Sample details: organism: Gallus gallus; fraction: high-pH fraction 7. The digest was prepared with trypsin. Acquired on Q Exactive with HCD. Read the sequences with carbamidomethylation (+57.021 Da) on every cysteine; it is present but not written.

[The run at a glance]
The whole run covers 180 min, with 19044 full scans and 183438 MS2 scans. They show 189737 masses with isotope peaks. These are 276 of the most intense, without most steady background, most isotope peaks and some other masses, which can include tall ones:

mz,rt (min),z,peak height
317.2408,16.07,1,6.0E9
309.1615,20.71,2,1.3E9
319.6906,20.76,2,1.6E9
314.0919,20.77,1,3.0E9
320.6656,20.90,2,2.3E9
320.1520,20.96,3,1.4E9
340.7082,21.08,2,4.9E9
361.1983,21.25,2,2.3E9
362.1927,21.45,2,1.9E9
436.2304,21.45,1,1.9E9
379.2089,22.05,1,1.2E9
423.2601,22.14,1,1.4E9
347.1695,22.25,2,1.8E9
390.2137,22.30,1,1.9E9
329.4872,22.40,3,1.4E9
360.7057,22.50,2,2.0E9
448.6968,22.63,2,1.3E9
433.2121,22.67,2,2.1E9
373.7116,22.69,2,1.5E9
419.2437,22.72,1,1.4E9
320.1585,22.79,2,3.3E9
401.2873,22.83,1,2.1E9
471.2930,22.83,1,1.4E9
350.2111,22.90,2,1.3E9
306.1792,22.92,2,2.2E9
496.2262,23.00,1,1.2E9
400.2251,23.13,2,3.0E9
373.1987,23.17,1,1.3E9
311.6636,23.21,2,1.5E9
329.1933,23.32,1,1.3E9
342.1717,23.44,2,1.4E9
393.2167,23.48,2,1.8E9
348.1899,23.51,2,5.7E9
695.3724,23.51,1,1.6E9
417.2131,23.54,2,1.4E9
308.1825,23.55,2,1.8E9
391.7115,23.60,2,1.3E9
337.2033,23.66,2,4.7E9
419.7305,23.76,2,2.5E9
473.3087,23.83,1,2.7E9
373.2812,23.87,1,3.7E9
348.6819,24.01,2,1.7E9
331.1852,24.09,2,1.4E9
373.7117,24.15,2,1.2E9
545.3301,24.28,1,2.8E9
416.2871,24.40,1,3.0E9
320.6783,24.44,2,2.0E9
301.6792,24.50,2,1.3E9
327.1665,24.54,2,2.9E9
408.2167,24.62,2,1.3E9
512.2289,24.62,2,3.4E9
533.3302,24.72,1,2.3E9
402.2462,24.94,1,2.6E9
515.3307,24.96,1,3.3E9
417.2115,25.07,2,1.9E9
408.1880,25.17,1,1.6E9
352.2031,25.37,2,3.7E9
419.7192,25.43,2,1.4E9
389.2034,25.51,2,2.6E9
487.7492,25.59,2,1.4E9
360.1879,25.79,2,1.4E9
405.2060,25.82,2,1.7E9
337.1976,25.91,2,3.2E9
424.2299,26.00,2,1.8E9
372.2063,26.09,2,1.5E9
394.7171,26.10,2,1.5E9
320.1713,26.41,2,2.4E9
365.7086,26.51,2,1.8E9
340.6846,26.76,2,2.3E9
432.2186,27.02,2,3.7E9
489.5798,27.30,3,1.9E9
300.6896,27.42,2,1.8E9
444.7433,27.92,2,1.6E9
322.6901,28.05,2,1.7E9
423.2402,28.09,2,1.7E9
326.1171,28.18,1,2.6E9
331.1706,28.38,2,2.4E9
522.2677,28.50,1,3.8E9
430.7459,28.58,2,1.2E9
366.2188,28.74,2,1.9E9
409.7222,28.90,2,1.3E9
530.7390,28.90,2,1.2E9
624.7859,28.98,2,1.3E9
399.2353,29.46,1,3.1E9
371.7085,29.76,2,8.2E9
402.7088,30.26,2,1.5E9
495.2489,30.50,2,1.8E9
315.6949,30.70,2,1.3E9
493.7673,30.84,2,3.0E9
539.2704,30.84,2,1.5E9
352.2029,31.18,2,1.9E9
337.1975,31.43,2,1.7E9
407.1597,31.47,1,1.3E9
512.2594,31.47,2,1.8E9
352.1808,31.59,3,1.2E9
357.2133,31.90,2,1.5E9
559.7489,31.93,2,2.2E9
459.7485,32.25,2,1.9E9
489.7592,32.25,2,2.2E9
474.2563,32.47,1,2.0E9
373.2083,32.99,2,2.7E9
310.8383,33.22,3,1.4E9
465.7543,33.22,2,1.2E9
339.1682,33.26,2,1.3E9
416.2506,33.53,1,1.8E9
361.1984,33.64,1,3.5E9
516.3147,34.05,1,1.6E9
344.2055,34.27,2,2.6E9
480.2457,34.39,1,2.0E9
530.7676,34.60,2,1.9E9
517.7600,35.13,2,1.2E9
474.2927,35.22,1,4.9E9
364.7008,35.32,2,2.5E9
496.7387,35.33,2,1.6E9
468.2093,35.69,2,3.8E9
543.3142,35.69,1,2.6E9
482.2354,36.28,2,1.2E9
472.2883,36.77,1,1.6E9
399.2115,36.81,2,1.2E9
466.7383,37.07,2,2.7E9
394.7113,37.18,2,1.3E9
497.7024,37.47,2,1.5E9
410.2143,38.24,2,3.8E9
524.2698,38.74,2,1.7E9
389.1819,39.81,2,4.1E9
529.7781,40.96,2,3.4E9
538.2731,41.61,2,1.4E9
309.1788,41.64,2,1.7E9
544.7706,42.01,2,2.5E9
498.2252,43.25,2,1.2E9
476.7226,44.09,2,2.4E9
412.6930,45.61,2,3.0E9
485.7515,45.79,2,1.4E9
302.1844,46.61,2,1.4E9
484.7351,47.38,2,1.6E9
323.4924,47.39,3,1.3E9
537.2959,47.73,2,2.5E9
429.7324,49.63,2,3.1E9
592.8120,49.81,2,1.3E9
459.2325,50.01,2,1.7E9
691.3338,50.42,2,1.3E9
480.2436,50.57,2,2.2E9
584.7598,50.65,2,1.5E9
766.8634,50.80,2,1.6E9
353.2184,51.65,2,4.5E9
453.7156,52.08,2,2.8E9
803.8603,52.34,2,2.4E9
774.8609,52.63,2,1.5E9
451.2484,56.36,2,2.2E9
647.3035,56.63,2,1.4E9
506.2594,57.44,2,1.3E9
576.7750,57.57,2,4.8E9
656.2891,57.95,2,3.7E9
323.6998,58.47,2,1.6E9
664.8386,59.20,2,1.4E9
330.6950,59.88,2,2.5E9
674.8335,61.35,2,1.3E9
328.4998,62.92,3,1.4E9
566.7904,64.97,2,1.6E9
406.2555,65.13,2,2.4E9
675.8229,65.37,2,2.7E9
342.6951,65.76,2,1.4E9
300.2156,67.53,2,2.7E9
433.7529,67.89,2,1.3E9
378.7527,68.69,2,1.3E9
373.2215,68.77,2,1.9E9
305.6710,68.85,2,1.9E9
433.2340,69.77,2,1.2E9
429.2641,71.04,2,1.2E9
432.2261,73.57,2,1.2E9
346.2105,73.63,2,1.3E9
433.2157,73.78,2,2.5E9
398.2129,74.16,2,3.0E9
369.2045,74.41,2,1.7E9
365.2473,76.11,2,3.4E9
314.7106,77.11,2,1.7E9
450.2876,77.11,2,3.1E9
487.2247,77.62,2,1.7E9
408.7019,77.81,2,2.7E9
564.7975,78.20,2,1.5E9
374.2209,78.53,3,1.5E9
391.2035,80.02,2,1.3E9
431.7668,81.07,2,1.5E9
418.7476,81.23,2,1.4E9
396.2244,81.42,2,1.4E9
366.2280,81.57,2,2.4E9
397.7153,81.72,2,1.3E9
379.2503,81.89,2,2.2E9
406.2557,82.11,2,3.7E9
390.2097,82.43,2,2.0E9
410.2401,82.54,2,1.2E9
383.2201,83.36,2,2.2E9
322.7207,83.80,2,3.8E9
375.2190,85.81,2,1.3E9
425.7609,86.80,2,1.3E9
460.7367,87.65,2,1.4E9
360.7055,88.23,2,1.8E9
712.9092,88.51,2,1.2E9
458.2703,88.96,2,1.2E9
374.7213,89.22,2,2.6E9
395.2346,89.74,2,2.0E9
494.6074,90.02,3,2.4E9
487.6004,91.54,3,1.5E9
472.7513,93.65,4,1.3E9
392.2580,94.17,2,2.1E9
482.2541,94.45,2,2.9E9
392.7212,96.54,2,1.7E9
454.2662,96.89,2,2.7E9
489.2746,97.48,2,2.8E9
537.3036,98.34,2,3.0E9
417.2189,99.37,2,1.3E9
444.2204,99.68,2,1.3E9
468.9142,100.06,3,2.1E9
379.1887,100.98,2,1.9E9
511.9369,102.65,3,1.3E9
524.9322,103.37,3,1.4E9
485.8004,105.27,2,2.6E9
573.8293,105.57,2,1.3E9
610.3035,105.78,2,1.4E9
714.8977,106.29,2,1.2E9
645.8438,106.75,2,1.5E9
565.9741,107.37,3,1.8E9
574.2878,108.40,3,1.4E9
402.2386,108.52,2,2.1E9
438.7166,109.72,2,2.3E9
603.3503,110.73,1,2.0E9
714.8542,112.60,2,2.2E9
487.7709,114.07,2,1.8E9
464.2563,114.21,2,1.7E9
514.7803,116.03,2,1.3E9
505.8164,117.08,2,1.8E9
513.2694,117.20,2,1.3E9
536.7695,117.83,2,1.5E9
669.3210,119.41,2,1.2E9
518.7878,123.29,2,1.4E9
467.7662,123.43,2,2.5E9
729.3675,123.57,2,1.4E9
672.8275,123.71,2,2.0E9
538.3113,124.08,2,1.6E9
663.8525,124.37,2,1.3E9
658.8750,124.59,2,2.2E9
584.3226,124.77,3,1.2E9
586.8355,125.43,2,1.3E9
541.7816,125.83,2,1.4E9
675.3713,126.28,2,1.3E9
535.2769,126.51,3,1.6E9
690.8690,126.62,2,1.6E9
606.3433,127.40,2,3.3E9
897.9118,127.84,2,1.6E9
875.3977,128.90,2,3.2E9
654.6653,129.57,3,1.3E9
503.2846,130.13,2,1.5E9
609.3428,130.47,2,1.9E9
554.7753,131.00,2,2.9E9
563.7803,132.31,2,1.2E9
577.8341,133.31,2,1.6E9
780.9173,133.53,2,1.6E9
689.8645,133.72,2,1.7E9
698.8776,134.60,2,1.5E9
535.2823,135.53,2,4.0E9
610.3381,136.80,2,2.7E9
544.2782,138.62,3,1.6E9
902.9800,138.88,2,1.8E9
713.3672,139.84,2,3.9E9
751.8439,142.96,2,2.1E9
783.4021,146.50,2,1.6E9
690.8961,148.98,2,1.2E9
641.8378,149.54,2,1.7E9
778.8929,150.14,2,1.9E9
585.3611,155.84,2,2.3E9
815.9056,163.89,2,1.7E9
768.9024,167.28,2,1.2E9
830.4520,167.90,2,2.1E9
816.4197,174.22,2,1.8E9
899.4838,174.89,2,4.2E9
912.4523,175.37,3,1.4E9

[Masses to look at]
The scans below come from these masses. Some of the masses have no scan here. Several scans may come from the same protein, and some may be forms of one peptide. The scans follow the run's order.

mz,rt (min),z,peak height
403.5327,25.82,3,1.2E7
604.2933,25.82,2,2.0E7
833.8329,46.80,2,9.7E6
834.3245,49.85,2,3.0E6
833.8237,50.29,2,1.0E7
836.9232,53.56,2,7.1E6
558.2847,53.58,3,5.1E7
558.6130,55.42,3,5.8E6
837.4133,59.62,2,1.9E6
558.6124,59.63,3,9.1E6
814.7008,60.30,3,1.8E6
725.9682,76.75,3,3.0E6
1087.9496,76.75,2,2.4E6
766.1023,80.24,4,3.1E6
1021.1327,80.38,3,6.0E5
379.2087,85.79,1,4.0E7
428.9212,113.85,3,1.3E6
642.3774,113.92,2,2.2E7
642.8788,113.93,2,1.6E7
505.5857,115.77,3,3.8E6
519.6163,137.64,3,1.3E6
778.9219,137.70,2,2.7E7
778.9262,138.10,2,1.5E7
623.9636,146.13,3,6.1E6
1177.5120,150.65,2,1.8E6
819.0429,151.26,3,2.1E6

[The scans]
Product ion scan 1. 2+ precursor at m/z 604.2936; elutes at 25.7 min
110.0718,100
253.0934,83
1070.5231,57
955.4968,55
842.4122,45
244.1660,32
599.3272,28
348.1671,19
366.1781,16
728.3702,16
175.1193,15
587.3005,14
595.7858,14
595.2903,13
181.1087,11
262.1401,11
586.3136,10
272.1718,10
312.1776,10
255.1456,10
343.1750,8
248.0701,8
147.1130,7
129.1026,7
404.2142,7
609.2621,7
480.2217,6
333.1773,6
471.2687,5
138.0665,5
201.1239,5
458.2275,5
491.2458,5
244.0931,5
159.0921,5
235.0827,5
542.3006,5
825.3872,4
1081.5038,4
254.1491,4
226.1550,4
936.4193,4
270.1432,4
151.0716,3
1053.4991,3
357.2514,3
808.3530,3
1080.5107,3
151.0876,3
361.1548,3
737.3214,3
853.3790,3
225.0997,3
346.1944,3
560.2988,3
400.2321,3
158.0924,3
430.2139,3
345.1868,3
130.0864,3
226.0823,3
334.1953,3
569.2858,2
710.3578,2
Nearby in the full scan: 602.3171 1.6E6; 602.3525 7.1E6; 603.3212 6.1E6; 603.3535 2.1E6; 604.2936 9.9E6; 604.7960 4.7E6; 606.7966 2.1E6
Match: HDINEGAAQPR
Conf.: 99%
Source protein: EF hand-containing protein 1 (Q49B65)
Explained peaks: immonium H 110.0718, y1-NH3 158.0924, y1 175.1193, a2 225.0997, int NE-H2O 226.0823, b2-H2O 235.0827, int NE 244.0931, b2 253.0934, y2-NH3 255.1456, y2 272.1718, b3-H2O 348.1671, b3 366.1781, y3 400.2321, y4 471.2687, b4 480.2217, y5 542.3006, parent-H2O²⁺ 595.2903, parent-NH3²⁺ 595.7858, y6 599.3272, b5 609.2621, y7-H2O 710.3578, y7 728.3702, b7 737.3214, b8 808.3530, y8-NH3 825.3872, y8 842.4122, b9 936.4193, y9 955.4968, y10-NH3 1053.4991, y10 1070.5231

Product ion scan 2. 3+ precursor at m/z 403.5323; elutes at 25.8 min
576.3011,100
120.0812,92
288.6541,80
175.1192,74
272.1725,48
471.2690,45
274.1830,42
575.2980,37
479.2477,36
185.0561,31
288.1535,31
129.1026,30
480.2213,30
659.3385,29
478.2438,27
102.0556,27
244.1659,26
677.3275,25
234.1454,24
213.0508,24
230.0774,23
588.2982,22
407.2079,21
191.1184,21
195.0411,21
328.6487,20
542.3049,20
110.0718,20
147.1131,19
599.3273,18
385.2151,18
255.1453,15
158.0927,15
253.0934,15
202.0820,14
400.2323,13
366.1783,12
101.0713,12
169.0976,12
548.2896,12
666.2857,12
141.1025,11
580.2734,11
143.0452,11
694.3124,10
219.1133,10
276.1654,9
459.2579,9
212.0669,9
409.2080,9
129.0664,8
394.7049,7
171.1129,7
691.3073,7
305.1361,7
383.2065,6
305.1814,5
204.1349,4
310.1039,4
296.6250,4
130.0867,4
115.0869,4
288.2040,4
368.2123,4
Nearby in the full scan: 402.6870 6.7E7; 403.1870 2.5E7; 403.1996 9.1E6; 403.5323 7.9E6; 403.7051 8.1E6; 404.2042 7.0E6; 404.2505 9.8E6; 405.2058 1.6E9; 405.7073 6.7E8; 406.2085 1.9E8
Match: HDINEGAAQPR picked at isotope +1
Conf.: 99%
Source protein: EF hand-containing protein 1 (Q49B65)
Explained peaks: immonium Q 101.0713, immonium E 102.0556, immonium H 110.0718, y1-NH3 158.0927, y1 175.1192, b2 253.0934, y2-NH3 255.1453, y2 272.1725, b5-NH3²⁺ 296.6250, b5²⁺ 305.1361, b3 366.1783, y3-NH3 383.2065, y3 400.2323, y4 471.2690, b4 480.2213, y5 542.3049, y6 599.3273, b6 666.2857

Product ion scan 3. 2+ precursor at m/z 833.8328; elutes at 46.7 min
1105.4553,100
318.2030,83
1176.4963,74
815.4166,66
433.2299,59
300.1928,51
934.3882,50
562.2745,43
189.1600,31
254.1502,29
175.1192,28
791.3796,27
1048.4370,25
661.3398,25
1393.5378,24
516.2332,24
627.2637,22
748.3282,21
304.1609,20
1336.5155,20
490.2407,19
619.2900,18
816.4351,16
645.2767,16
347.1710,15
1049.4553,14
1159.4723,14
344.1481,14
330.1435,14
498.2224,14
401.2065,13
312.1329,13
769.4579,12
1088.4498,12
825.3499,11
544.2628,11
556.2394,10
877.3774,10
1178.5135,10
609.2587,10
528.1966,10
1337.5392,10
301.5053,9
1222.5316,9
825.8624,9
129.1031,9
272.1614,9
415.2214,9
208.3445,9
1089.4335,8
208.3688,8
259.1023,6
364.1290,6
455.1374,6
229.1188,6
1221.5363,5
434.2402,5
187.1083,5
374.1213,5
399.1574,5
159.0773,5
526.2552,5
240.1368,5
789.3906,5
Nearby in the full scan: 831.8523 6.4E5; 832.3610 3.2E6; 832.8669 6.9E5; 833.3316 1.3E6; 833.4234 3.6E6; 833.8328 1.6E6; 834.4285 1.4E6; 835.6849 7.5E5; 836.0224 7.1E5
Match: ASNGCAGNGEEEWER picked at isotope +1
Conf.: 99%
Source protein: DNA (cytosine-5)-methyltransferase 1 (DNMT1, Q92072)
Explained peaks: b2 159.0773, y1 175.1192, int SNG 259.1023, y2 304.1609, b4-H2O 312.1329, b4 330.1435, y3 490.2407, y4 619.2900, y5 748.3282, y6 877.3774, y7 934.3882, y8 1048.4370, y9 1105.4553, y10-NH3 1159.4723, y10 1176.4963, y11 1336.5155, y12 1393.5378

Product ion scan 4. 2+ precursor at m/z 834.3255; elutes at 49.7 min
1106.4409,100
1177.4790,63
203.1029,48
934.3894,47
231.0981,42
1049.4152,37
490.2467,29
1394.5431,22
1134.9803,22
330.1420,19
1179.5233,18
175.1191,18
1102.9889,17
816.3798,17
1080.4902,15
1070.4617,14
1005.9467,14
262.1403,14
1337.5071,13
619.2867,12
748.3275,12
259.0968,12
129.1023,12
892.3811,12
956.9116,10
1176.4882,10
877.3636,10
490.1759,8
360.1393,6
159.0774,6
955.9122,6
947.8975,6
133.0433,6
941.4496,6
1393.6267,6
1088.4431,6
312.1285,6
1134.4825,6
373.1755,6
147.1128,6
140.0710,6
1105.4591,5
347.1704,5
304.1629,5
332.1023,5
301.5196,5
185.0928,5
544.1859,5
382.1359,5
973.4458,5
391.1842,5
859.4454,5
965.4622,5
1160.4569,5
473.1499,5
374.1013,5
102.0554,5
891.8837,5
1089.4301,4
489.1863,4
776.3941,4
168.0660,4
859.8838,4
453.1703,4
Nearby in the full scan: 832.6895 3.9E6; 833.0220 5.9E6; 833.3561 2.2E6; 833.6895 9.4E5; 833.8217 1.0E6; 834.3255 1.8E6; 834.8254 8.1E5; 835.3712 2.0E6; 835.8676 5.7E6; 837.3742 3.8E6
Match: ASNGCAGN[+0.9840]GEEEWER picked at isotope +1
Conf.: 90%
Source protein: DNA (cytosine-5)-methyltransferase 1 (DNMT1, Q92072)
Explained peaks: immonium E 102.0554, immonium C(cam) 133.0433, b2 159.0774, y1 175.1191, y2 304.1629, b4-H2O 312.1285, b4 330.1420, int NGC 332.1023, b5-NH3 473.1499, b5 490.1759, y3 490.2467, b6-NH3 544.1859, y4 619.2867, y5 748.3275, y6 877.3636, y7 934.3894, y8 1049.4152, y9-H2O 1088.4431, y9-NH3 1089.4301, y9 1106.4409, y10-NH3 1160.4569, y10 1177.4790, y11 1337.5071, y12 1394.5431

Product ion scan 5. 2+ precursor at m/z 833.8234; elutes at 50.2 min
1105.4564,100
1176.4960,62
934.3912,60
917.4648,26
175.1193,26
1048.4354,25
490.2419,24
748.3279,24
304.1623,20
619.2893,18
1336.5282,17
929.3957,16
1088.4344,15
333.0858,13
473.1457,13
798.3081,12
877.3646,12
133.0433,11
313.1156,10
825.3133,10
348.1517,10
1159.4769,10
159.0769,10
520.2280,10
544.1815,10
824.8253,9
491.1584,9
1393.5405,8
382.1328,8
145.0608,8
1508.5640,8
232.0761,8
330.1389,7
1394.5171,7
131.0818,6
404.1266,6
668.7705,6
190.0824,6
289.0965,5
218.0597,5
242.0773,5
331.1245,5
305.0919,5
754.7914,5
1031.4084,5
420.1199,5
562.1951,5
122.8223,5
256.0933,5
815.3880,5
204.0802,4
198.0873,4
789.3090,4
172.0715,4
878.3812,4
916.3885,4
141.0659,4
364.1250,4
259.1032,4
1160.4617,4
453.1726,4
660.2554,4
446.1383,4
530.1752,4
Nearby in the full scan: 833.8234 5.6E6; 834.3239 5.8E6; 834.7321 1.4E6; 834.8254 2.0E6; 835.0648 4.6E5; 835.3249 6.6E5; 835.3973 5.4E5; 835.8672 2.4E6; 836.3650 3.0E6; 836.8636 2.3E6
Match: ASN[+0.9840]GCAGNGEEEWER
Conf.: 98%
Source protein: DNA (cytosine-5)-methyltransferase 1 (DNMT1, Q92072)
Explained peaks: a2 131.0818, immonium C(cam) 133.0433, b2-H2O 141.0659, b2 159.0769, int GN 172.0715, y1 175.1193, int CA-CO 204.0802, int GC 218.0597, int CA 232.0761, b3-H2O 256.0933, int GCA 289.0965, y2 304.1623, b4-H2O 313.1156, b4 331.1245, int N[+0.9840]GC 333.0858, int N[+0.9840]GCA 404.1266, int SN[+0.9840]GC 420.1199, b5-H2O 473.1457, y3 490.2419, b5 491.1584, b6-H2O 544.1815, b6 562.1951, y4 619.2893, y11-NH3²⁺ 660.2554, y11²⁺ 668.7705, y5 748.3279, y13²⁺ 754.7914, y14-H2O²⁺ 789.3090, y14²⁺ 798.3081, parent-H2O²⁺ 824.8253, parent-NH3²⁺ 825.3133, y6 877.3646, y7-H2O 916.3885, y7 934.3912, y8-NH3 1031.4084, y8 1048.4354, y9-NH3 1088.4344, y9 1105.4564, y10-NH3 1159.4769, y10 1176.4960, y11 1336.5282, y12 1393.5405, y13 1508.5640

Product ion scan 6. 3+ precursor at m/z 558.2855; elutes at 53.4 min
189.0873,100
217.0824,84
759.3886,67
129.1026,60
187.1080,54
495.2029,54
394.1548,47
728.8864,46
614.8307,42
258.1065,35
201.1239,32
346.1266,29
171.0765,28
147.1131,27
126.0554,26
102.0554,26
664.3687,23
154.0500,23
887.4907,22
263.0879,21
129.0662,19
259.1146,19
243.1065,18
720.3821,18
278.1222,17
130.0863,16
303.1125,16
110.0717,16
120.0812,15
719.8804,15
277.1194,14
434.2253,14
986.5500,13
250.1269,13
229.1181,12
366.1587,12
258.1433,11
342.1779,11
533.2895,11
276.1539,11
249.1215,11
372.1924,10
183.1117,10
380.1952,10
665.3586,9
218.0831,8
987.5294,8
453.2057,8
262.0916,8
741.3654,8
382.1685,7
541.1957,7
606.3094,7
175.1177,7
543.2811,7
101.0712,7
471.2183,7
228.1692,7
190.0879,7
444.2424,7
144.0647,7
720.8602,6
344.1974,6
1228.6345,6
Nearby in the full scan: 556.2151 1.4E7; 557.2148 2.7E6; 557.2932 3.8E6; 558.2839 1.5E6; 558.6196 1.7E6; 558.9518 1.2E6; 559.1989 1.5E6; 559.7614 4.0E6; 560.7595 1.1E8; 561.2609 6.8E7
Match: SEEVNGAVKPEVSAEK
Conf.: 99%
Source protein: DNA (cytosine-5)-methyltransferase 1 (DNMT1, Q92072)
Explained peaks: int GA-CO 101.0712, immonium E 102.0554, int GA 129.0662, y1-H2O 129.1026, y1-NH3 130.0863, y1 147.1131, int VS 187.1080, a2 189.0873, int EV-CO 201.1239, b2 217.0824, b2 isotope 218.0831, int VK 228.1692, int EV 229.1181, y2-H2O 258.1433, y2 276.1539, int VNGA 342.1779, b3 346.1266, y7²⁺ 380.1952, y4 434.2253, y8²⁺ 444.2424, y5 533.2895, y12-NH3²⁺ 606.3094, y12²⁺ 614.8307, y13²⁺ 664.3687, y14-H2O²⁺ 719.8804, y14-NH3²⁺ 720.3821, y14²⁺ 728.8864, y7-H2O 741.3654, y7 759.3886, y8 887.4907, y9 986.5500, y12 1228.6345

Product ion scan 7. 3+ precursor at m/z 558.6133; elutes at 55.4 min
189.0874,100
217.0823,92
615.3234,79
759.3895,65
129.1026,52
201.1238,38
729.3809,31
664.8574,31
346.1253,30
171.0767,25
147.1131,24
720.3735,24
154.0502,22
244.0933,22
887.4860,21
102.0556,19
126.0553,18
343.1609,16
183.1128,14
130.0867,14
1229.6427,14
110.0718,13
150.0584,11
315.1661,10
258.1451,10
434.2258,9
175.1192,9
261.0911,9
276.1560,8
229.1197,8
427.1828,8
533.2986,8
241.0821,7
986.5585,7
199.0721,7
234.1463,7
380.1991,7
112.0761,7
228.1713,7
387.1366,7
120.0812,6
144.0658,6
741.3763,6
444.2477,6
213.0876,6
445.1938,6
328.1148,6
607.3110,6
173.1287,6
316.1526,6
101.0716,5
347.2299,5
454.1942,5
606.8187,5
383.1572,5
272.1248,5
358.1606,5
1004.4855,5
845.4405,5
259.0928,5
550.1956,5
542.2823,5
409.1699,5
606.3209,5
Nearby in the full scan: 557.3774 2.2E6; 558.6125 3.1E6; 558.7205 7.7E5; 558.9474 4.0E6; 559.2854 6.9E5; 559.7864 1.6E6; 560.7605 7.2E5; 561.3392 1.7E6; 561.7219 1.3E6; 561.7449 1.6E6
Compared with scan 6, this peptide measures about 0.98 Da heavier. Recurring here: that scan's y2, y4, y5, y7, y7²⁺, y8, y8²⁺ and y9. Moved by the same mass, divided by the ion's charge: that scan's y12 to 1229.6427, y12²⁺ to 615.3234, y13²⁺ to 664.8574, y14²⁺ to 729.3809.
Match: SEEVN[+0.9840]GAVKPEVSAEK
Conf.: 95%
Source protein: DNA (cytosine-5)-methyltransferase 1 (DNMT1, Q92072)
Explained peaks: immonium E 102.0556, y1-H2O 129.1026, y1-NH3 130.0867, y1 147.1131, a2 189.0874, b2-H2O 199.0721, int EV-CO 201.1238, b2 217.0823, int VK 228.1713, int EV 229.1197, int EE-H2O 241.0821, int N[+0.9840]GA 244.0933, y2-H2O 258.1451, int EE 259.0928, int VN[+0.9840]G 272.1248, y2 276.1560, int EVS 316.1526, b3-H2O 328.1148, int VN[+0.9840]GA 343.1609, b3 346.1253, int EEV 358.1606, y7²⁺ 380.1991, b4-H2O 427.1828, y4 434.2258, y8²⁺ 444.2477, b4 445.1938, y5 533.2986, y12-H2O²⁺ 606.3209, y12-H2O²⁺ isotope 606.8187, y12²⁺ 615.3234, y13²⁺ 664.8574, y14-H2O²⁺ 720.3735, y14²⁺ 729.3809, y7-H2O 741.3763, y7 759.3895, y8 887.4860, y9 986.5585, y12 1229.6427

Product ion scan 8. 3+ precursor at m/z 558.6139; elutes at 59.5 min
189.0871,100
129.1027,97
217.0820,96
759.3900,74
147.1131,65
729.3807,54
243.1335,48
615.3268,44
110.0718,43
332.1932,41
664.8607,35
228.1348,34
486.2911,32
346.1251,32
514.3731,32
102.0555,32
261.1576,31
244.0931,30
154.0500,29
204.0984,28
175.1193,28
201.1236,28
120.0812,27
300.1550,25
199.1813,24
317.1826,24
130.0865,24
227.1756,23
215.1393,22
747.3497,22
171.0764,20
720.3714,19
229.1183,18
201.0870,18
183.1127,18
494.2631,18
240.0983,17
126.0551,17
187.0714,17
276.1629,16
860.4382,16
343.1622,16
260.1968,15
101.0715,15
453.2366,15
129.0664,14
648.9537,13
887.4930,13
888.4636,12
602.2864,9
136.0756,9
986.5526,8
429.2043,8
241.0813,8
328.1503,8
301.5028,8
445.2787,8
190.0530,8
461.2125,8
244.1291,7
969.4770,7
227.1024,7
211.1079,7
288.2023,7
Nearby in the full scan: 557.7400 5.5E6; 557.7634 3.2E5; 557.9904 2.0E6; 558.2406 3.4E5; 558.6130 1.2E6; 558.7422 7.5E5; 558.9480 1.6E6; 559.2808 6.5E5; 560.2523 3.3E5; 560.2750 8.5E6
Same precursor as scan 7, but 4 min later. Shared peaks include that scan's b3, y1, y7, y8, y9, y12²⁺, y13²⁺ and y14²⁺.
Match: SEEVN[+0.9840]GAVKPEVSAEK
Conf.: 85%
Source protein: DNA (cytosine-5)-methyltransferase 1 (DNMT1, Q92072)
Explained peaks: immonium E 102.0555, y1-H2O 129.1027, y1-NH3 130.0865, y1 147.1131, a2 189.0871, b2 217.0820, int GAV 228.1348, int N[+0.9840]GA 244.0931, int VN[+0.9840]GA 343.1622, b3 346.1251, y12²⁺ 615.3268, y13²⁺ 664.8607, y14-H2O²⁺ 720.3714, y14²⁺ 729.3807, y7 759.3900, y8 887.4930, y9 986.5526

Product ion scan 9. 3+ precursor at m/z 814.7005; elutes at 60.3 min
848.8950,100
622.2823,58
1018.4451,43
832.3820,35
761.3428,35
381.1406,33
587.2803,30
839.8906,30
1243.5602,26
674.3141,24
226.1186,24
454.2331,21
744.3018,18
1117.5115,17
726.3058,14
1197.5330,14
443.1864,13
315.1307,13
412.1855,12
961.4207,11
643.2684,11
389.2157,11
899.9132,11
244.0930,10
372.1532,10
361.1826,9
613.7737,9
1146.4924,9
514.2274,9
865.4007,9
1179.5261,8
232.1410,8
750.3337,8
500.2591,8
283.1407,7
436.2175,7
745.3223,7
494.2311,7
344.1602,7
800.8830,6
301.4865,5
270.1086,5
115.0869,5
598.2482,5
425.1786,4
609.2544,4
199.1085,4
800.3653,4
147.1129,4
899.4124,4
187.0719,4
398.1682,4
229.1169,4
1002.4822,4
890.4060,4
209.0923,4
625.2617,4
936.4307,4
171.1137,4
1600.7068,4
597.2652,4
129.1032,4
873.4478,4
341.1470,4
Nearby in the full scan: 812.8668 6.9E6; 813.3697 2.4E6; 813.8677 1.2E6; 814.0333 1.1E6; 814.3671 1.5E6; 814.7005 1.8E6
Match: no reliable match

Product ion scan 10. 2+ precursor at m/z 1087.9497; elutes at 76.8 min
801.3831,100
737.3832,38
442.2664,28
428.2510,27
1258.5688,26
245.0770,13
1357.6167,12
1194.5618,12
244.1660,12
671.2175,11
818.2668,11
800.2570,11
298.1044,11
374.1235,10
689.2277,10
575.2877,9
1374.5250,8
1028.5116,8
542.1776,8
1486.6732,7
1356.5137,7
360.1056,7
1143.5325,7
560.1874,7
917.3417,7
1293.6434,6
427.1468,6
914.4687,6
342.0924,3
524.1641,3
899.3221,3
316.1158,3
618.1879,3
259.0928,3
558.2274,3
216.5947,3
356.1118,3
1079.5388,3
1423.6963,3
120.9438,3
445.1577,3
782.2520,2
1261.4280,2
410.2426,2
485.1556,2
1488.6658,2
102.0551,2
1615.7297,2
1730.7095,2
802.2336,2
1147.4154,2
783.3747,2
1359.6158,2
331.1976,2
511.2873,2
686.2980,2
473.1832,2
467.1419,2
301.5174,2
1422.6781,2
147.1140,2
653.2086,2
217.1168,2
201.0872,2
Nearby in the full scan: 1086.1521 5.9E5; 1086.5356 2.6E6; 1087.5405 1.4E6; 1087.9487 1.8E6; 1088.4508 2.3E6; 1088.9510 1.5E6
Match: EADEDEEVDDNIPEM[+15.9949]PSPK
Conf.: 99%
Source protein: DNA (cytosine-5)-methyltransferase 1 (DNMT1, Q92072)
Explained peaks: a1 102.0551, y1 147.1140, b2 201.0872, y2 244.1660, int DE 245.0770, int EE 259.0928, b3-H2O 298.1044, b3 316.1158, y3 331.1976, int DED-H2O 342.0924, int EDE-H2O 356.1118, int DED 360.1056, int EDE 374.1235, y4-H2O 410.2426, b4-H2O 427.1468, y4 428.2510, b4 445.1577, y5-CH4SO 511.2873, b5-H2O 542.1776, int PEM[+15.9949]PS 558.2274, b5 560.1874, y5 575.2877, b6-H2O 671.2175, b6 689.2277, y7-CH4SO 737.3832, y7-H2O 783.3747, b7-H2O 800.2570, y7 801.3831, b7 818.2668, b8-H2O 899.3221, y8 914.4687, b8 917.3417, y9 1028.5116, y10-CH4SO 1079.5388, y10 1143.5325, y11-CH4SO 1194.5618, y11 1258.5688, b11 1261.4280, y12-CH4SO 1293.6434, b12-H2O 1356.5137, y12 1357.6167, b12 1374.5250, y13-CH4SO 1422.6781, y13 1486.6732, y14 1615.7297

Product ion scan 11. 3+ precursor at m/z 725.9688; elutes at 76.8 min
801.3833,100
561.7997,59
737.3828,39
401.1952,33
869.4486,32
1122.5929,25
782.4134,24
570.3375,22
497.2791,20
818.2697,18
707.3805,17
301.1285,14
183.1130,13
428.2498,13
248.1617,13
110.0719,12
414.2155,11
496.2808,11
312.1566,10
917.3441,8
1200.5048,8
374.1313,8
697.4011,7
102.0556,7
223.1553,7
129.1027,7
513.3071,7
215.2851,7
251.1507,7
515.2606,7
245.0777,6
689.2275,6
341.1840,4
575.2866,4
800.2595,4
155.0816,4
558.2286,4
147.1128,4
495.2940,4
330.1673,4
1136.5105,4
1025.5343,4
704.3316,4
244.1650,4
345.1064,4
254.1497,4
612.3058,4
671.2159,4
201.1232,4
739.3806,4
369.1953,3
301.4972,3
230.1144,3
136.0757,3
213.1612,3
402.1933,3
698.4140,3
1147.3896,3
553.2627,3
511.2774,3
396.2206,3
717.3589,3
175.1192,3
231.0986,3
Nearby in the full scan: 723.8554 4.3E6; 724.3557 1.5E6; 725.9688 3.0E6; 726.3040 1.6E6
Match: EADEDEEVDDNIPEM[+15.9949]PSPK picked at isotope +1
Conf.: 95%
Source protein: DNA (cytosine-5)-methyltransferase 1 (DNMT1, Q92072)
Explained peaks: a1 102.0556, y1-H2O 129.1027, y1 147.1128, y2 244.1650, int DDN 345.1064, y7-CH4SO²⁺ 369.1953, y7²⁺ 401.1952, y4 428.2498, y5 575.2866, b6-H2O 671.2159, b6 689.2275, y6 704.3316, y7-CH4SO 737.3828, b7-H2O 800.2595, y7 801.3833, b7 818.2697, b8 917.3441, b10 1147.3896

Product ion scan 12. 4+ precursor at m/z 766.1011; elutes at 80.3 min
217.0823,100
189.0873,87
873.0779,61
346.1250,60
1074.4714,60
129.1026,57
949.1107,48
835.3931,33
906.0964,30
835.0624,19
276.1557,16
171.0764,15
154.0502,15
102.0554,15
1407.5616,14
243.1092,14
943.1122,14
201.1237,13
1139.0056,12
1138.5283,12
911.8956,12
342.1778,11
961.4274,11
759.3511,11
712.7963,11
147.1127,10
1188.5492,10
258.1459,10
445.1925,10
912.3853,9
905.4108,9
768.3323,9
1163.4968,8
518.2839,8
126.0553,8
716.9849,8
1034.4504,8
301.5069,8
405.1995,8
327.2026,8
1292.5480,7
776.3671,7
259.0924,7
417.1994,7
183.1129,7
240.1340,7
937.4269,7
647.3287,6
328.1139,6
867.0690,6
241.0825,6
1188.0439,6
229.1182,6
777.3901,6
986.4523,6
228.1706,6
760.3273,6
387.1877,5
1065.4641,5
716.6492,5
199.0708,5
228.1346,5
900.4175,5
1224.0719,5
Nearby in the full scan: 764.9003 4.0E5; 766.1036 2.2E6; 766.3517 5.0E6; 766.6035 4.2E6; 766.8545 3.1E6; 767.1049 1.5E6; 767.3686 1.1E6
Compared with scan 6, the neutral mass is about 1388.54 Da heavier. The peaks in common include scan 6's b2, b3, y1 and y2. Moved by the same mass, divided by the ion's charge: that scan's y7²⁺ to 1074.4714 (y18²⁺ here), y8²⁺ to 1138.5283 (y19²⁺ here).
Match: SEEVNGAVKPEVSAEKDEEEEEELEEK
Conf.: 99%
Source protein: DNA (cytosine-5)-methyltransferase 1 (DNMT1, Q92072)
Explained peaks: immonium E 102.0554, y1-H2O 129.1026, y1 147.1127, a2 189.0873, b2-H2O 199.0708, int EV-CO 201.1237, b2 217.0823, int GAV 228.1346, int VK 228.1706, int EV 229.1182, int EE-H2O 241.0825, int NGA 243.1092, y2-H2O 258.1459, int EE 259.0924, y2 276.1557, b3-H2O 328.1139, int VNGA 342.1778, b3 346.1250, y3-H2O 387.1877, y3 405.1995, a4 417.1994, b4 445.1925, y4 518.2839, y5 647.3287, y18³⁺ 716.6492, y18³⁺ isotope 716.9849, y19³⁺ 759.3511, y12²⁺ 768.3323, y6 776.3671, y22³⁺ 835.0624, y22³⁺ isotope 835.3931, y23³⁺ 873.0779, y7 905.4108, y24³⁺ 906.0964, y15²⁺ 911.8956, y25³⁺ 949.1107, y16²⁺ 961.4274, y8 1034.4504, y18-H2O²⁺ 1065.4641, y18²⁺ 1074.4714, y19²⁺ 1138.5283, y9 1163.4968, y20²⁺ 1188.0439, y20²⁺ isotope 1188.5492, y10 1292.5480, y11 1407.5616

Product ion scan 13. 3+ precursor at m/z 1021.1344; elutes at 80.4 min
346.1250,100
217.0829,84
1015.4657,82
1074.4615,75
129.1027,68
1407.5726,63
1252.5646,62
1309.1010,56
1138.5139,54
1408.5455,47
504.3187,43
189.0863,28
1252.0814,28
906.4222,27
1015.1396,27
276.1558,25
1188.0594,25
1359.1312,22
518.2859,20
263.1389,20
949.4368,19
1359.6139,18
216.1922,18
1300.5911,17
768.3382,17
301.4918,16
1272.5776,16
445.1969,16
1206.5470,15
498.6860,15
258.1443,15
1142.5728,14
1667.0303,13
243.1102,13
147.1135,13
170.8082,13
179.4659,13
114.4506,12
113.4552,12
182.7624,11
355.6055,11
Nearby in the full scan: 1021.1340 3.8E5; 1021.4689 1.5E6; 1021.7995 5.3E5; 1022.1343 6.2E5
Same neutral mass as scan 12, at another charge and at about the same time. Shared peaks include scan 12's y1, y2, y4, y11, y12²⁺, y18²⁺, y19²⁺ and y20²⁺.
Match: SEEVNGAVKPEVSAEKDEEEEEELEEK
Conf.: 90%
Source protein: DNA (cytosine-5)-methyltransferase 1 (DNMT1, Q92072)
Explained peaks: y1-H2O 129.1027, y1 147.1135, a2 189.0863, b2 217.0829, int NGA 243.1102, y2-H2O 258.1443, y2 276.1558, b3 346.1250, b4 445.1969, y4 518.2859, y12²⁺ 768.3382, parent-H2O³⁺ 1015.1396, parent-NH3³⁺ 1015.4657, y18²⁺ 1074.4615, y19²⁺ 1138.5139, y20²⁺ 1188.0594, y22²⁺ 1252.0814, b23²⁺ 1272.5776, y23-NH3²⁺ 1300.5911, y23²⁺ 1309.1010, y11 1407.5726

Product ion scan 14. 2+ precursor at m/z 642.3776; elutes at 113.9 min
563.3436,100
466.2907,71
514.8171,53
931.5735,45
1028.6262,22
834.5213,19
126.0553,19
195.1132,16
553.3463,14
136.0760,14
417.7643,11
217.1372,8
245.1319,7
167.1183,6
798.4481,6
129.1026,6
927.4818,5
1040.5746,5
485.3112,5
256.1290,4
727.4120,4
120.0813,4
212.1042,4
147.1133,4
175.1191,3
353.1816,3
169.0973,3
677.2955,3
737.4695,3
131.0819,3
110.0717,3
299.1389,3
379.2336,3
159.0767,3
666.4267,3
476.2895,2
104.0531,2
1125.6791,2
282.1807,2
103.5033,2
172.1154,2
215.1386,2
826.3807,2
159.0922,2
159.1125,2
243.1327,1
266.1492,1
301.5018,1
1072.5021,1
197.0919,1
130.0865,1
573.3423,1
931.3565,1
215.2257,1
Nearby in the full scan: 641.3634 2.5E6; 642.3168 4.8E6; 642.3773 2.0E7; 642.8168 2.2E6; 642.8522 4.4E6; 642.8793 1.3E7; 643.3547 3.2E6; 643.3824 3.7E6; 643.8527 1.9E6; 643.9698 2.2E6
Match: SAPPPPALPPALR
Conf.: 99%
Source protein: DNA (cytosine-5)-methyltransferase 1 (DNMT1, Q92072)
Explained peaks: a2 131.0819, b2 159.0767, int PP-CO 167.1183, int AP 169.0973, y1 175.1191, int PP 195.1132, b3 256.1290, int APP 266.1492, int PAL 282.1807, b4 353.1816, int PPAL 379.2336, y8²⁺ 417.7643, y9²⁺ 466.2907, int PPPAL 476.2895, y10²⁺ 514.8171, y5 553.3463, y11²⁺ 563.3436, int PPPPAL 573.3423, y6 666.4267, y7 737.4695, y8 834.5213, y9 931.5735, y10 1028.6262, y11 1125.6791

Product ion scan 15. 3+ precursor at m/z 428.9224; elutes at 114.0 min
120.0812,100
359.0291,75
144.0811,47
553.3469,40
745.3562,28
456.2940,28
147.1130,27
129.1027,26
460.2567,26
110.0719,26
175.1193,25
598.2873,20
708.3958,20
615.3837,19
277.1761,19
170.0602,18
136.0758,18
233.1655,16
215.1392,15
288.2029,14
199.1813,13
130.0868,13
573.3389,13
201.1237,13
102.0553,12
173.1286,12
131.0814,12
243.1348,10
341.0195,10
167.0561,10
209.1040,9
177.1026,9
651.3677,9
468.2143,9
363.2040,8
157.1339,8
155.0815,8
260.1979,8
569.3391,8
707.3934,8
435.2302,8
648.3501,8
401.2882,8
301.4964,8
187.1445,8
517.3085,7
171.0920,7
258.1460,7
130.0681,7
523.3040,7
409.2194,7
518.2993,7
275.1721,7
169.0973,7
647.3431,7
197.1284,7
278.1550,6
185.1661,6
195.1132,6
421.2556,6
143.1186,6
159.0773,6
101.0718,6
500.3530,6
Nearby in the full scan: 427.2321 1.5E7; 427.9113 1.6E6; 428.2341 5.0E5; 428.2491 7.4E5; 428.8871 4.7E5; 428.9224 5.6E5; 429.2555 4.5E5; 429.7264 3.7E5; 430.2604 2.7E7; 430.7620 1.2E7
Match: SAPPPPALPPALR picked at isotope +1
Conf.: 75%
Source protein: DNA (cytosine-5)-methyltransferase 1 (DNMT1, Q92072), if the peptide is right
Explained peaks: a2 131.0814, b2 159.0773, y1 175.1193, y5²⁺ 277.1761, y2 288.2029, y4 456.2940, y5 553.3469

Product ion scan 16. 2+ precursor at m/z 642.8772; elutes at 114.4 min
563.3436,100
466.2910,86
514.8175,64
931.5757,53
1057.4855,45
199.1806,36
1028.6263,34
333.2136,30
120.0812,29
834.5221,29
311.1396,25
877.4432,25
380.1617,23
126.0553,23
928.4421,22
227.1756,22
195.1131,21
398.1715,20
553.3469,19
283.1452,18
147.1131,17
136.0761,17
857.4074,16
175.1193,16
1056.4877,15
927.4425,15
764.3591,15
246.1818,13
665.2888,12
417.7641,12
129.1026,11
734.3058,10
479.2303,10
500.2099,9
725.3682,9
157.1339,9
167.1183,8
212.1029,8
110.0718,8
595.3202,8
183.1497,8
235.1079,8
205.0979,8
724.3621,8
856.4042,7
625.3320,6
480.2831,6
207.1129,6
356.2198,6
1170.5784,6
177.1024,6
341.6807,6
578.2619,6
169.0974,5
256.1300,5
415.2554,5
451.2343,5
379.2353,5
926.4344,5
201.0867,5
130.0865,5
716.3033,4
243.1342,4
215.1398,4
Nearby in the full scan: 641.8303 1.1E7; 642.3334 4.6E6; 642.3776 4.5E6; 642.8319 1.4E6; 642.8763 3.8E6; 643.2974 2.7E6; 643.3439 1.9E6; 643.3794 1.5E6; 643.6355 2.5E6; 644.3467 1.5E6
Match: SAPPPPALPPALR picked at isotope +1
Conf.: 99%
Source protein: DNA (cytosine-5)-methyltransferase 1 (DNMT1, Q92072)
Explained peaks: y1 175.1193, b3 256.1300, int PPAL 379.2353, y8²⁺ 417.7641, y9²⁺ 466.2910, y10²⁺ 514.8175, y5 553.3469, y11²⁺ 563.3436, y8 834.5221, y9 931.5757, y10 1028.6263

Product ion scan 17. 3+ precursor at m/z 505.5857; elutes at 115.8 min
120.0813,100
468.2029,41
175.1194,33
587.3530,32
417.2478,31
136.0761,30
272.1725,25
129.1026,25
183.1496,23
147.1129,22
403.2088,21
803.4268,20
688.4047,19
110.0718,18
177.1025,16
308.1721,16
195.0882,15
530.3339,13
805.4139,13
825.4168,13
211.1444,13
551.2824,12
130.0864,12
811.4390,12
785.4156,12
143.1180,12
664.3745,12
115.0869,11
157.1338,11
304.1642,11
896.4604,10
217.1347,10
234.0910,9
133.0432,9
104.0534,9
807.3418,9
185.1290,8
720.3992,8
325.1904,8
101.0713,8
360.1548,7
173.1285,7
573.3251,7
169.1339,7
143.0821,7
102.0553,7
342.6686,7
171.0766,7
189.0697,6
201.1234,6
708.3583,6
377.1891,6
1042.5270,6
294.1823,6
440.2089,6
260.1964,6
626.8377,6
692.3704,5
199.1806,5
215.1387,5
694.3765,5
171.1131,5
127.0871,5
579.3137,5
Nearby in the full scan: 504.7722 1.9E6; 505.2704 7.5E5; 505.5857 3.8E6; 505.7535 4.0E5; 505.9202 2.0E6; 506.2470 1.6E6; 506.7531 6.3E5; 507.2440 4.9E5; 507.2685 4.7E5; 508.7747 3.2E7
Match: GHLCPFDTGLIER
Conf.: 99%
Source protein: DNA (cytosine-5)-methyltransferase 1 (DNMT1, Q92072)
Explained peaks: immonium E 102.0553, immonium H 110.0718, immonium F 120.0813, immonium C(cam) 133.0432, int GL-CO 143.1180, int GL 171.1131, y1 175.1194, b2 195.0882, y5²⁺ 294.1823, y2 304.1642, b3 308.1721, int PFD 360.1548, y3 417.2478, a4 440.2089, b4 468.2029, y4 530.3339, y5 587.3530, y6 688.4047, y7-H2O 785.4156, y7 803.4268

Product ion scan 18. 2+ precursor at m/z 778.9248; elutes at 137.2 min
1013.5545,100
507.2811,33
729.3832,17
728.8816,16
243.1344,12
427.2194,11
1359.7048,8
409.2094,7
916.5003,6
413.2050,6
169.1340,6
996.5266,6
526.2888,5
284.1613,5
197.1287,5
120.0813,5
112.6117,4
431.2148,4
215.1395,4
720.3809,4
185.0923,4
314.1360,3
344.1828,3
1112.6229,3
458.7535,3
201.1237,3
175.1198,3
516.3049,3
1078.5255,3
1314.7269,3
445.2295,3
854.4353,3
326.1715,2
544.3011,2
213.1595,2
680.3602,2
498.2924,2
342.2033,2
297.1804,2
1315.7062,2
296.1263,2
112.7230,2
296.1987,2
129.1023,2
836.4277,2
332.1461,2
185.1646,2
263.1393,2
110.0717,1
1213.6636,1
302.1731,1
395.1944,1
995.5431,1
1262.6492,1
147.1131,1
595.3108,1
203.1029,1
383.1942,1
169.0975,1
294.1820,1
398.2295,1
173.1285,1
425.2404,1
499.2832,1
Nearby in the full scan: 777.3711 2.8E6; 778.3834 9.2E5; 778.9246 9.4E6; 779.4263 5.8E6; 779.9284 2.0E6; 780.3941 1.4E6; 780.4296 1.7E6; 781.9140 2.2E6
Match: IETTVPPVGLNFNR
Conf.: 99%
Source protein: DNA (cytosine-5)-methyltransferase 1 (DNMT1, Q92072)
Explained peaks: immonium F 120.0813, int VP-CO 169.1340, int TV-CO 173.1285, y1 175.1198, int TT-H2O 185.0923, int VP 197.1287, int TV 201.1237, int TT 203.1029, a2 215.1395, b2 243.1344, int TTV-H2O 284.1613, int VPP 294.1820, int TTV 302.1731, int ETT-H2O 314.1360, b3-H2O 326.1715, int ETT 332.1461, b3 344.1828, b4-H2O 427.2194, int ETTV 431.2148, b4 445.2295, y8²⁺ 458.7535, y9²⁺ 507.2811, a5 516.3049, b5-H2O 526.2888, b5 544.3011, y6 720.3809, y8 916.5003, y9-NH3 996.5266, y9 1013.5545, y10 1112.6229, y11 1213.6636, y12 1314.7269

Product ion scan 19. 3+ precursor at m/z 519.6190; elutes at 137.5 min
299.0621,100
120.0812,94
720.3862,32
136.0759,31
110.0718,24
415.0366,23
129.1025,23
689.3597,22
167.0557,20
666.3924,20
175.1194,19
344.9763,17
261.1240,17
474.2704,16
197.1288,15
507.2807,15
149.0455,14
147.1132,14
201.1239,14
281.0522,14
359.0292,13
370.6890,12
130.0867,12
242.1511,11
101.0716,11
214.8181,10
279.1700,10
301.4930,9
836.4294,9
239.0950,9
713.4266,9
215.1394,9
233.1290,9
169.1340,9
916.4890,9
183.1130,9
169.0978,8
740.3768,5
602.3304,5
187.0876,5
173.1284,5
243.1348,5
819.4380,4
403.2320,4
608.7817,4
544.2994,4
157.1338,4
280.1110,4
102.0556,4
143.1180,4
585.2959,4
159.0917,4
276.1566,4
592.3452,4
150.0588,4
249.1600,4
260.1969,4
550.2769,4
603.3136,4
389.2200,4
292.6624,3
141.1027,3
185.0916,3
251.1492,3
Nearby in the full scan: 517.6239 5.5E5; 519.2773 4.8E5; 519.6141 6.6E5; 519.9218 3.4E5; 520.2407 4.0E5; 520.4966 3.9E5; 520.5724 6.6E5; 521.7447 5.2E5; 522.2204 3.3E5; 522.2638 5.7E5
Same neutral mass as scan 18, in a different charge state and at about the same time. The peaks in common include that scan's b2, b5, y1, y6, y8 and y9²⁺.
Match: IETTVPPVGLNFNR
Conf.: 99%
Source protein: DNA (cytosine-5)-methyltransferase 1 (DNMT1, Q92072)
Explained peaks: immonium E 102.0556, immonium F 120.0812, y1 175.1194, a2 215.1394, b2 243.1348, y9²⁺ 507.2807, b5 544.2994, y4 550.2769, y6 720.3862, y7 819.4380, y8 916.4890

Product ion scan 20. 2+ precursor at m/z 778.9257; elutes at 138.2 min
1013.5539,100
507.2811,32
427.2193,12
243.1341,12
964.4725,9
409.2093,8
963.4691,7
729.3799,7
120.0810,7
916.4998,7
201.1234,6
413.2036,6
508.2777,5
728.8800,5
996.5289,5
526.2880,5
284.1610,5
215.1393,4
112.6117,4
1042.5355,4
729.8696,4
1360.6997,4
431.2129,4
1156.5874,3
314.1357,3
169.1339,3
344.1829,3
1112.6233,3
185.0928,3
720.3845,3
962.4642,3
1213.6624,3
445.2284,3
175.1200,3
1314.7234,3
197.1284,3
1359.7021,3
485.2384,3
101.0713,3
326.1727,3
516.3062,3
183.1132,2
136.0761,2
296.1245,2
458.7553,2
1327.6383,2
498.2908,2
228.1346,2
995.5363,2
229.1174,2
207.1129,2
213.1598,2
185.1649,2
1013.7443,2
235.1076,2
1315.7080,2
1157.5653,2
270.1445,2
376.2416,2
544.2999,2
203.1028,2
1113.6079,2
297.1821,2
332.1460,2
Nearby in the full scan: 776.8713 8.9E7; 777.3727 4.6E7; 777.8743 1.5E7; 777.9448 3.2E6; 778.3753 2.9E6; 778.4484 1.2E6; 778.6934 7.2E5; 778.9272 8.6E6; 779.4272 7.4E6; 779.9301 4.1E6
Same neutral mass as scan 19, at another charge. Shared peaks include scan 19's b2, b5, y1, y6, y8 and y9²⁺.
Match: IETTVPPVGLNFNR
Conf.: 99%
Source protein: DNA (cytosine-5)-methyltransferase 1 (DNMT1, Q92072)
Explained peaks: immonium F 120.0810, int VP-CO 169.1339, y1 175.1200, int TV-H2O 183.1132, int TT-H2O 185.0928, int VP 197.1284, int TV 201.1234, int TT 203.1028, a2 215.1393, int LN 228.1346, b2 243.1341, int ETT-H2O 314.1357, b3-H2O 326.1727, int ETT 332.1460, b3 344.1829, b4-H2O 427.2193, int ETTV 431.2129, b4 445.2284, y8²⁺ 458.7553, y9²⁺ 507.2811, a5 516.3062, b5-H2O 526.2880, b5 544.2999, y6 720.3845, y8 916.4998, y9-NH3 996.5289, y9 1013.5539, y10 1112.6233, y11 1213.6624, y12 1314.7234

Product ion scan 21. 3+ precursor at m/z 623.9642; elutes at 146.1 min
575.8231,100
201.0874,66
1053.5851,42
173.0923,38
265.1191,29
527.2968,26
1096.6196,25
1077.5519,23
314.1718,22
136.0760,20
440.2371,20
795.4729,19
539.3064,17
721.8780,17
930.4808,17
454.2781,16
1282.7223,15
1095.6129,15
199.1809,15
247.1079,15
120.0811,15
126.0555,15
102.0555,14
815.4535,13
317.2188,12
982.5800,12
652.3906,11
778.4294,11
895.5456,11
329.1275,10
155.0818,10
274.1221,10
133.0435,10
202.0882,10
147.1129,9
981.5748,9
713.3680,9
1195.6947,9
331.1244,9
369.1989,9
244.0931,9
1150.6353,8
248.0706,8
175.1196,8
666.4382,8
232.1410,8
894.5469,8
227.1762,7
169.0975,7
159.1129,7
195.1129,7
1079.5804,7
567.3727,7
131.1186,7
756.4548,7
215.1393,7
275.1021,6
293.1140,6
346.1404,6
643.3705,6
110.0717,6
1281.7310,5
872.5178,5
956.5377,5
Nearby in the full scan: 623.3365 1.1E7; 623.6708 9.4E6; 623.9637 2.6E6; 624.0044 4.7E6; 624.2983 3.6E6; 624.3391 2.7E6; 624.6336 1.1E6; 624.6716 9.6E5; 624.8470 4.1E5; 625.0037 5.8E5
Match: EYASGGEVFDYLVAHGR
Conf.: 99%
Source protein: MAP/microtubule affinity-regulating kinase 3 (MARK3, A0A8D1D1Q2, Sus scrofa) (or a close relative)
Explained peaks: a1 102.0555, immonium H 110.0717, immonium F 120.0811, immonium Y 136.0760, y1 175.1196, y2 232.1410, int GGE 244.0931, a2 265.1191, b2-H2O 275.1021, b2 293.1140, int SGGE 331.1244, b3-H2O 346.1404, y3 369.1989, y4 440.2371, y5 539.3064, y6 652.3906, y7 815.4535, y8 930.4808, y9 1077.5519
Probably mixed in: AEILCSVNSVEVLHGLK/3 at m/z 623.34, with y1 147.1129, b2 201.0874, b3 314.1718, y3 317.2188, y4 454.2781, y7 795.4729, y8 894.5469, y9 981.5748, y10 1095.6129

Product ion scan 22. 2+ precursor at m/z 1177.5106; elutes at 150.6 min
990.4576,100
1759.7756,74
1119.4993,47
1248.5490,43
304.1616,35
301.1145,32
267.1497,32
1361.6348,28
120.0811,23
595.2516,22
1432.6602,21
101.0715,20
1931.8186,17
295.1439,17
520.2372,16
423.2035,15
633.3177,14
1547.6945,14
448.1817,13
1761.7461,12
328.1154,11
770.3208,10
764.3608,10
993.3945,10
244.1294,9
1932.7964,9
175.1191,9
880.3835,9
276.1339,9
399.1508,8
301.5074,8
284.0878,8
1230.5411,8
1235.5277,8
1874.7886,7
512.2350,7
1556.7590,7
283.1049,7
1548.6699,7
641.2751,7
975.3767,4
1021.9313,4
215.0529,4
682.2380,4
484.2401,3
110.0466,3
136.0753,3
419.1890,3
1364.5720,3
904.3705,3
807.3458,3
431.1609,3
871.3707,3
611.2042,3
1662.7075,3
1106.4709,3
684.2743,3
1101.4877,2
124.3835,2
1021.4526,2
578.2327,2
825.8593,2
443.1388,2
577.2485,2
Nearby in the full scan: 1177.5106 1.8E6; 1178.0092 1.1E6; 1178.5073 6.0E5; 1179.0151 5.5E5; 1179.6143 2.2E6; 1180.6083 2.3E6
Match: FFQGDPDDALEEPEMLTDER
Conf.: 99%
Source protein: DNA (cytosine-5)-methyltransferase 1 (DNMT1, Q92072)
Explained peaks: immonium Q 101.0715, immonium F 120.0811, y1 175.1191, a2 267.1497, int FQ 276.1339, b2 295.1439, int QGD 301.1145, y2 304.1616, int DPD 328.1154, int PDDA 399.1508, y3 419.1890, b3 423.2035, int DPDD 443.1388, int FQGD 448.1817, int PDDAL 512.2350, y4 520.2372, b5-H2O 577.2485, b5-NH3 578.2327, b5 595.2516, y5 633.3177, int PDDALE 641.2751, y6 764.3608, y15-H2O²⁺ 871.3707, y15²⁺ 880.3835, b9-H2O 975.3767, y8 990.4576, b9 993.3945, y18-H2O²⁺ 1021.4526, y18-NH3²⁺ 1021.9313, y9-H2O 1101.4877, b10 1106.4709, y9 1119.4993, y10-H2O 1230.5411, b11 1235.5277, y10 1248.5490, y11 1361.6348, b12 1364.5720, y12 1432.6602, y13 1547.6945, y14 1662.7075, y15 1759.7756, y16 1874.7886, y17 1931.8186

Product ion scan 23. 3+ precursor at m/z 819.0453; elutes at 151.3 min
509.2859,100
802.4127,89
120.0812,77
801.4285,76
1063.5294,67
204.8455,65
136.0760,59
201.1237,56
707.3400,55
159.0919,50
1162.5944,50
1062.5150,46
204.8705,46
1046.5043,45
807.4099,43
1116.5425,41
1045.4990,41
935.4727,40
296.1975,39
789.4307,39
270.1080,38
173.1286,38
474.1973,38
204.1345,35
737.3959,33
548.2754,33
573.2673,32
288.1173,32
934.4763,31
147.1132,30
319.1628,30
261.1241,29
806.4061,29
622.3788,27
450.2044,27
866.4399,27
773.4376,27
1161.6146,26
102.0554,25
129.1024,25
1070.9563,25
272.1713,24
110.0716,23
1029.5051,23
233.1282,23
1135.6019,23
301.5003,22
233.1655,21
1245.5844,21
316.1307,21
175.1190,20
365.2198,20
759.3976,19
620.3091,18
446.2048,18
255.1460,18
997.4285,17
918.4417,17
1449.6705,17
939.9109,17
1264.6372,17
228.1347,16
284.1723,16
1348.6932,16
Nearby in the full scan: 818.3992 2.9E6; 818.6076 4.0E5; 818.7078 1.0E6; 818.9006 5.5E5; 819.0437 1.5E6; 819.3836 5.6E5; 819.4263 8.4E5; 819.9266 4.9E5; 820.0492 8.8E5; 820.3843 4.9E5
Match: LSIFDANEDGFESYEDLPQHK picked at isotope +1
Conf.: 99%
Source protein: DNA (cytosine-5)-methyltransferase 1 (DNMT1, Q92072)
Explained peaks: immonium E 102.0554, immonium H 110.0716, immonium F 120.0812, y1-H2O 129.1024, immonium Y 136.0760, y1 147.1132, a2 173.1286, b2 201.1237, y4²⁺ 255.1460, y2 284.1723, b3-H2O 296.1975, y4 509.2859, y6 737.3959, y7 866.4399, y16²⁺ 939.9109, y17²⁺ 997.4285, y8 1029.5051, y18²⁺ 1070.9563, y9 1116.5425, y10 1245.5844, y12 1449.6705

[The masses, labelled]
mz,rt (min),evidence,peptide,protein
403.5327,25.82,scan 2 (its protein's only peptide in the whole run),HDINEGAAQPR picked at isotope +1,EF hand-containing protein 1 (Q49B65) (rests on one peptide)
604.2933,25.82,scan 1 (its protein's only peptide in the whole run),HDINEGAAQPR,EF hand-containing protein 1 (Q49B65) (rests on one peptide)
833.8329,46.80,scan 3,ASNGCAGNGEEEWER picked at isotope +1,DNMT1
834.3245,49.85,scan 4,ASNGCAGN[+0.9840]GEEEWER picked at isotope +1,DNMT1
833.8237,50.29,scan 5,ASN[+0.9840]GCAGNGEEEWER,DNMT1
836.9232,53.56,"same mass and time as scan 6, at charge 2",SEEVNGAVKPEVSAEK,DNMT1
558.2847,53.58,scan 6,SEEVNGAVKPEVSAEK,DNMT1
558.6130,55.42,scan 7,SEEVN[+0.9840]GAVKPEVSAEK,DNMT1
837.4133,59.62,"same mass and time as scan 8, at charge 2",SEEVN[+0.9840]GAVKPEVSAEK,DNMT1
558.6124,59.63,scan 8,SEEVN[+0.9840]GAVKPEVSAEK,DNMT1
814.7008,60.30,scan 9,unassigned,-
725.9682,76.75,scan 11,EADEDEEVDDNIPEM[+15.9949]PSPK picked at isotope +1,DNMT1
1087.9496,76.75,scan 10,EADEDEEVDDNIPEM[+15.9949]PSPK,DNMT1
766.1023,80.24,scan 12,SEEVNGAVKPEVSAEKDEEEEEELEEK,DNMT1
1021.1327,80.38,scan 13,SEEVNGAVKPEVSAEKDEEEEEELEEK,DNMT1
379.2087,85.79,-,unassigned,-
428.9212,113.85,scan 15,SAPPPPALPPALR picked at isotope +1 (uncertain),"DNMT1, if the peptide is right"
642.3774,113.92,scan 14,SAPPPPALPPALR,DNMT1
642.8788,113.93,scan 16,SAPPPPALPPALR picked at isotope +1,DNMT1
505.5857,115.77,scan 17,GHLCPFDTGLIER,DNMT1
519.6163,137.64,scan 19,IETTVPPVGLNFNR,DNMT1
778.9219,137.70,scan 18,IETTVPPVGLNFNR,DNMT1
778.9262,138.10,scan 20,IETTVPPVGLNFNR,DNMT1
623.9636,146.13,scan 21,EYASGGEVFDYLVAHGR,MARK3 (or a close relative)
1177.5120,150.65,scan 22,FFQGDPDDALEEPEMLTDER,DNMT1
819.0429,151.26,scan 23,LSIFDANEDGFESYEDLPQHK picked at isotope +1,DNMT1

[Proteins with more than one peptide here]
- Scans 3, 4, 5, 6, 7, 8, 10, 11, 12, 13, 14, 16, 17, 18, 19, 20, 22 and 23: 9 peptides of DNA (cytosine-5)-methyltransferase 1 (DNMT1, Q92072). These scans cover residues 5-17, 98-112, 200-226, 277-317, 328-340, 442-455 and 610-628 of its 1537 residues. Scan 15 may belong here too.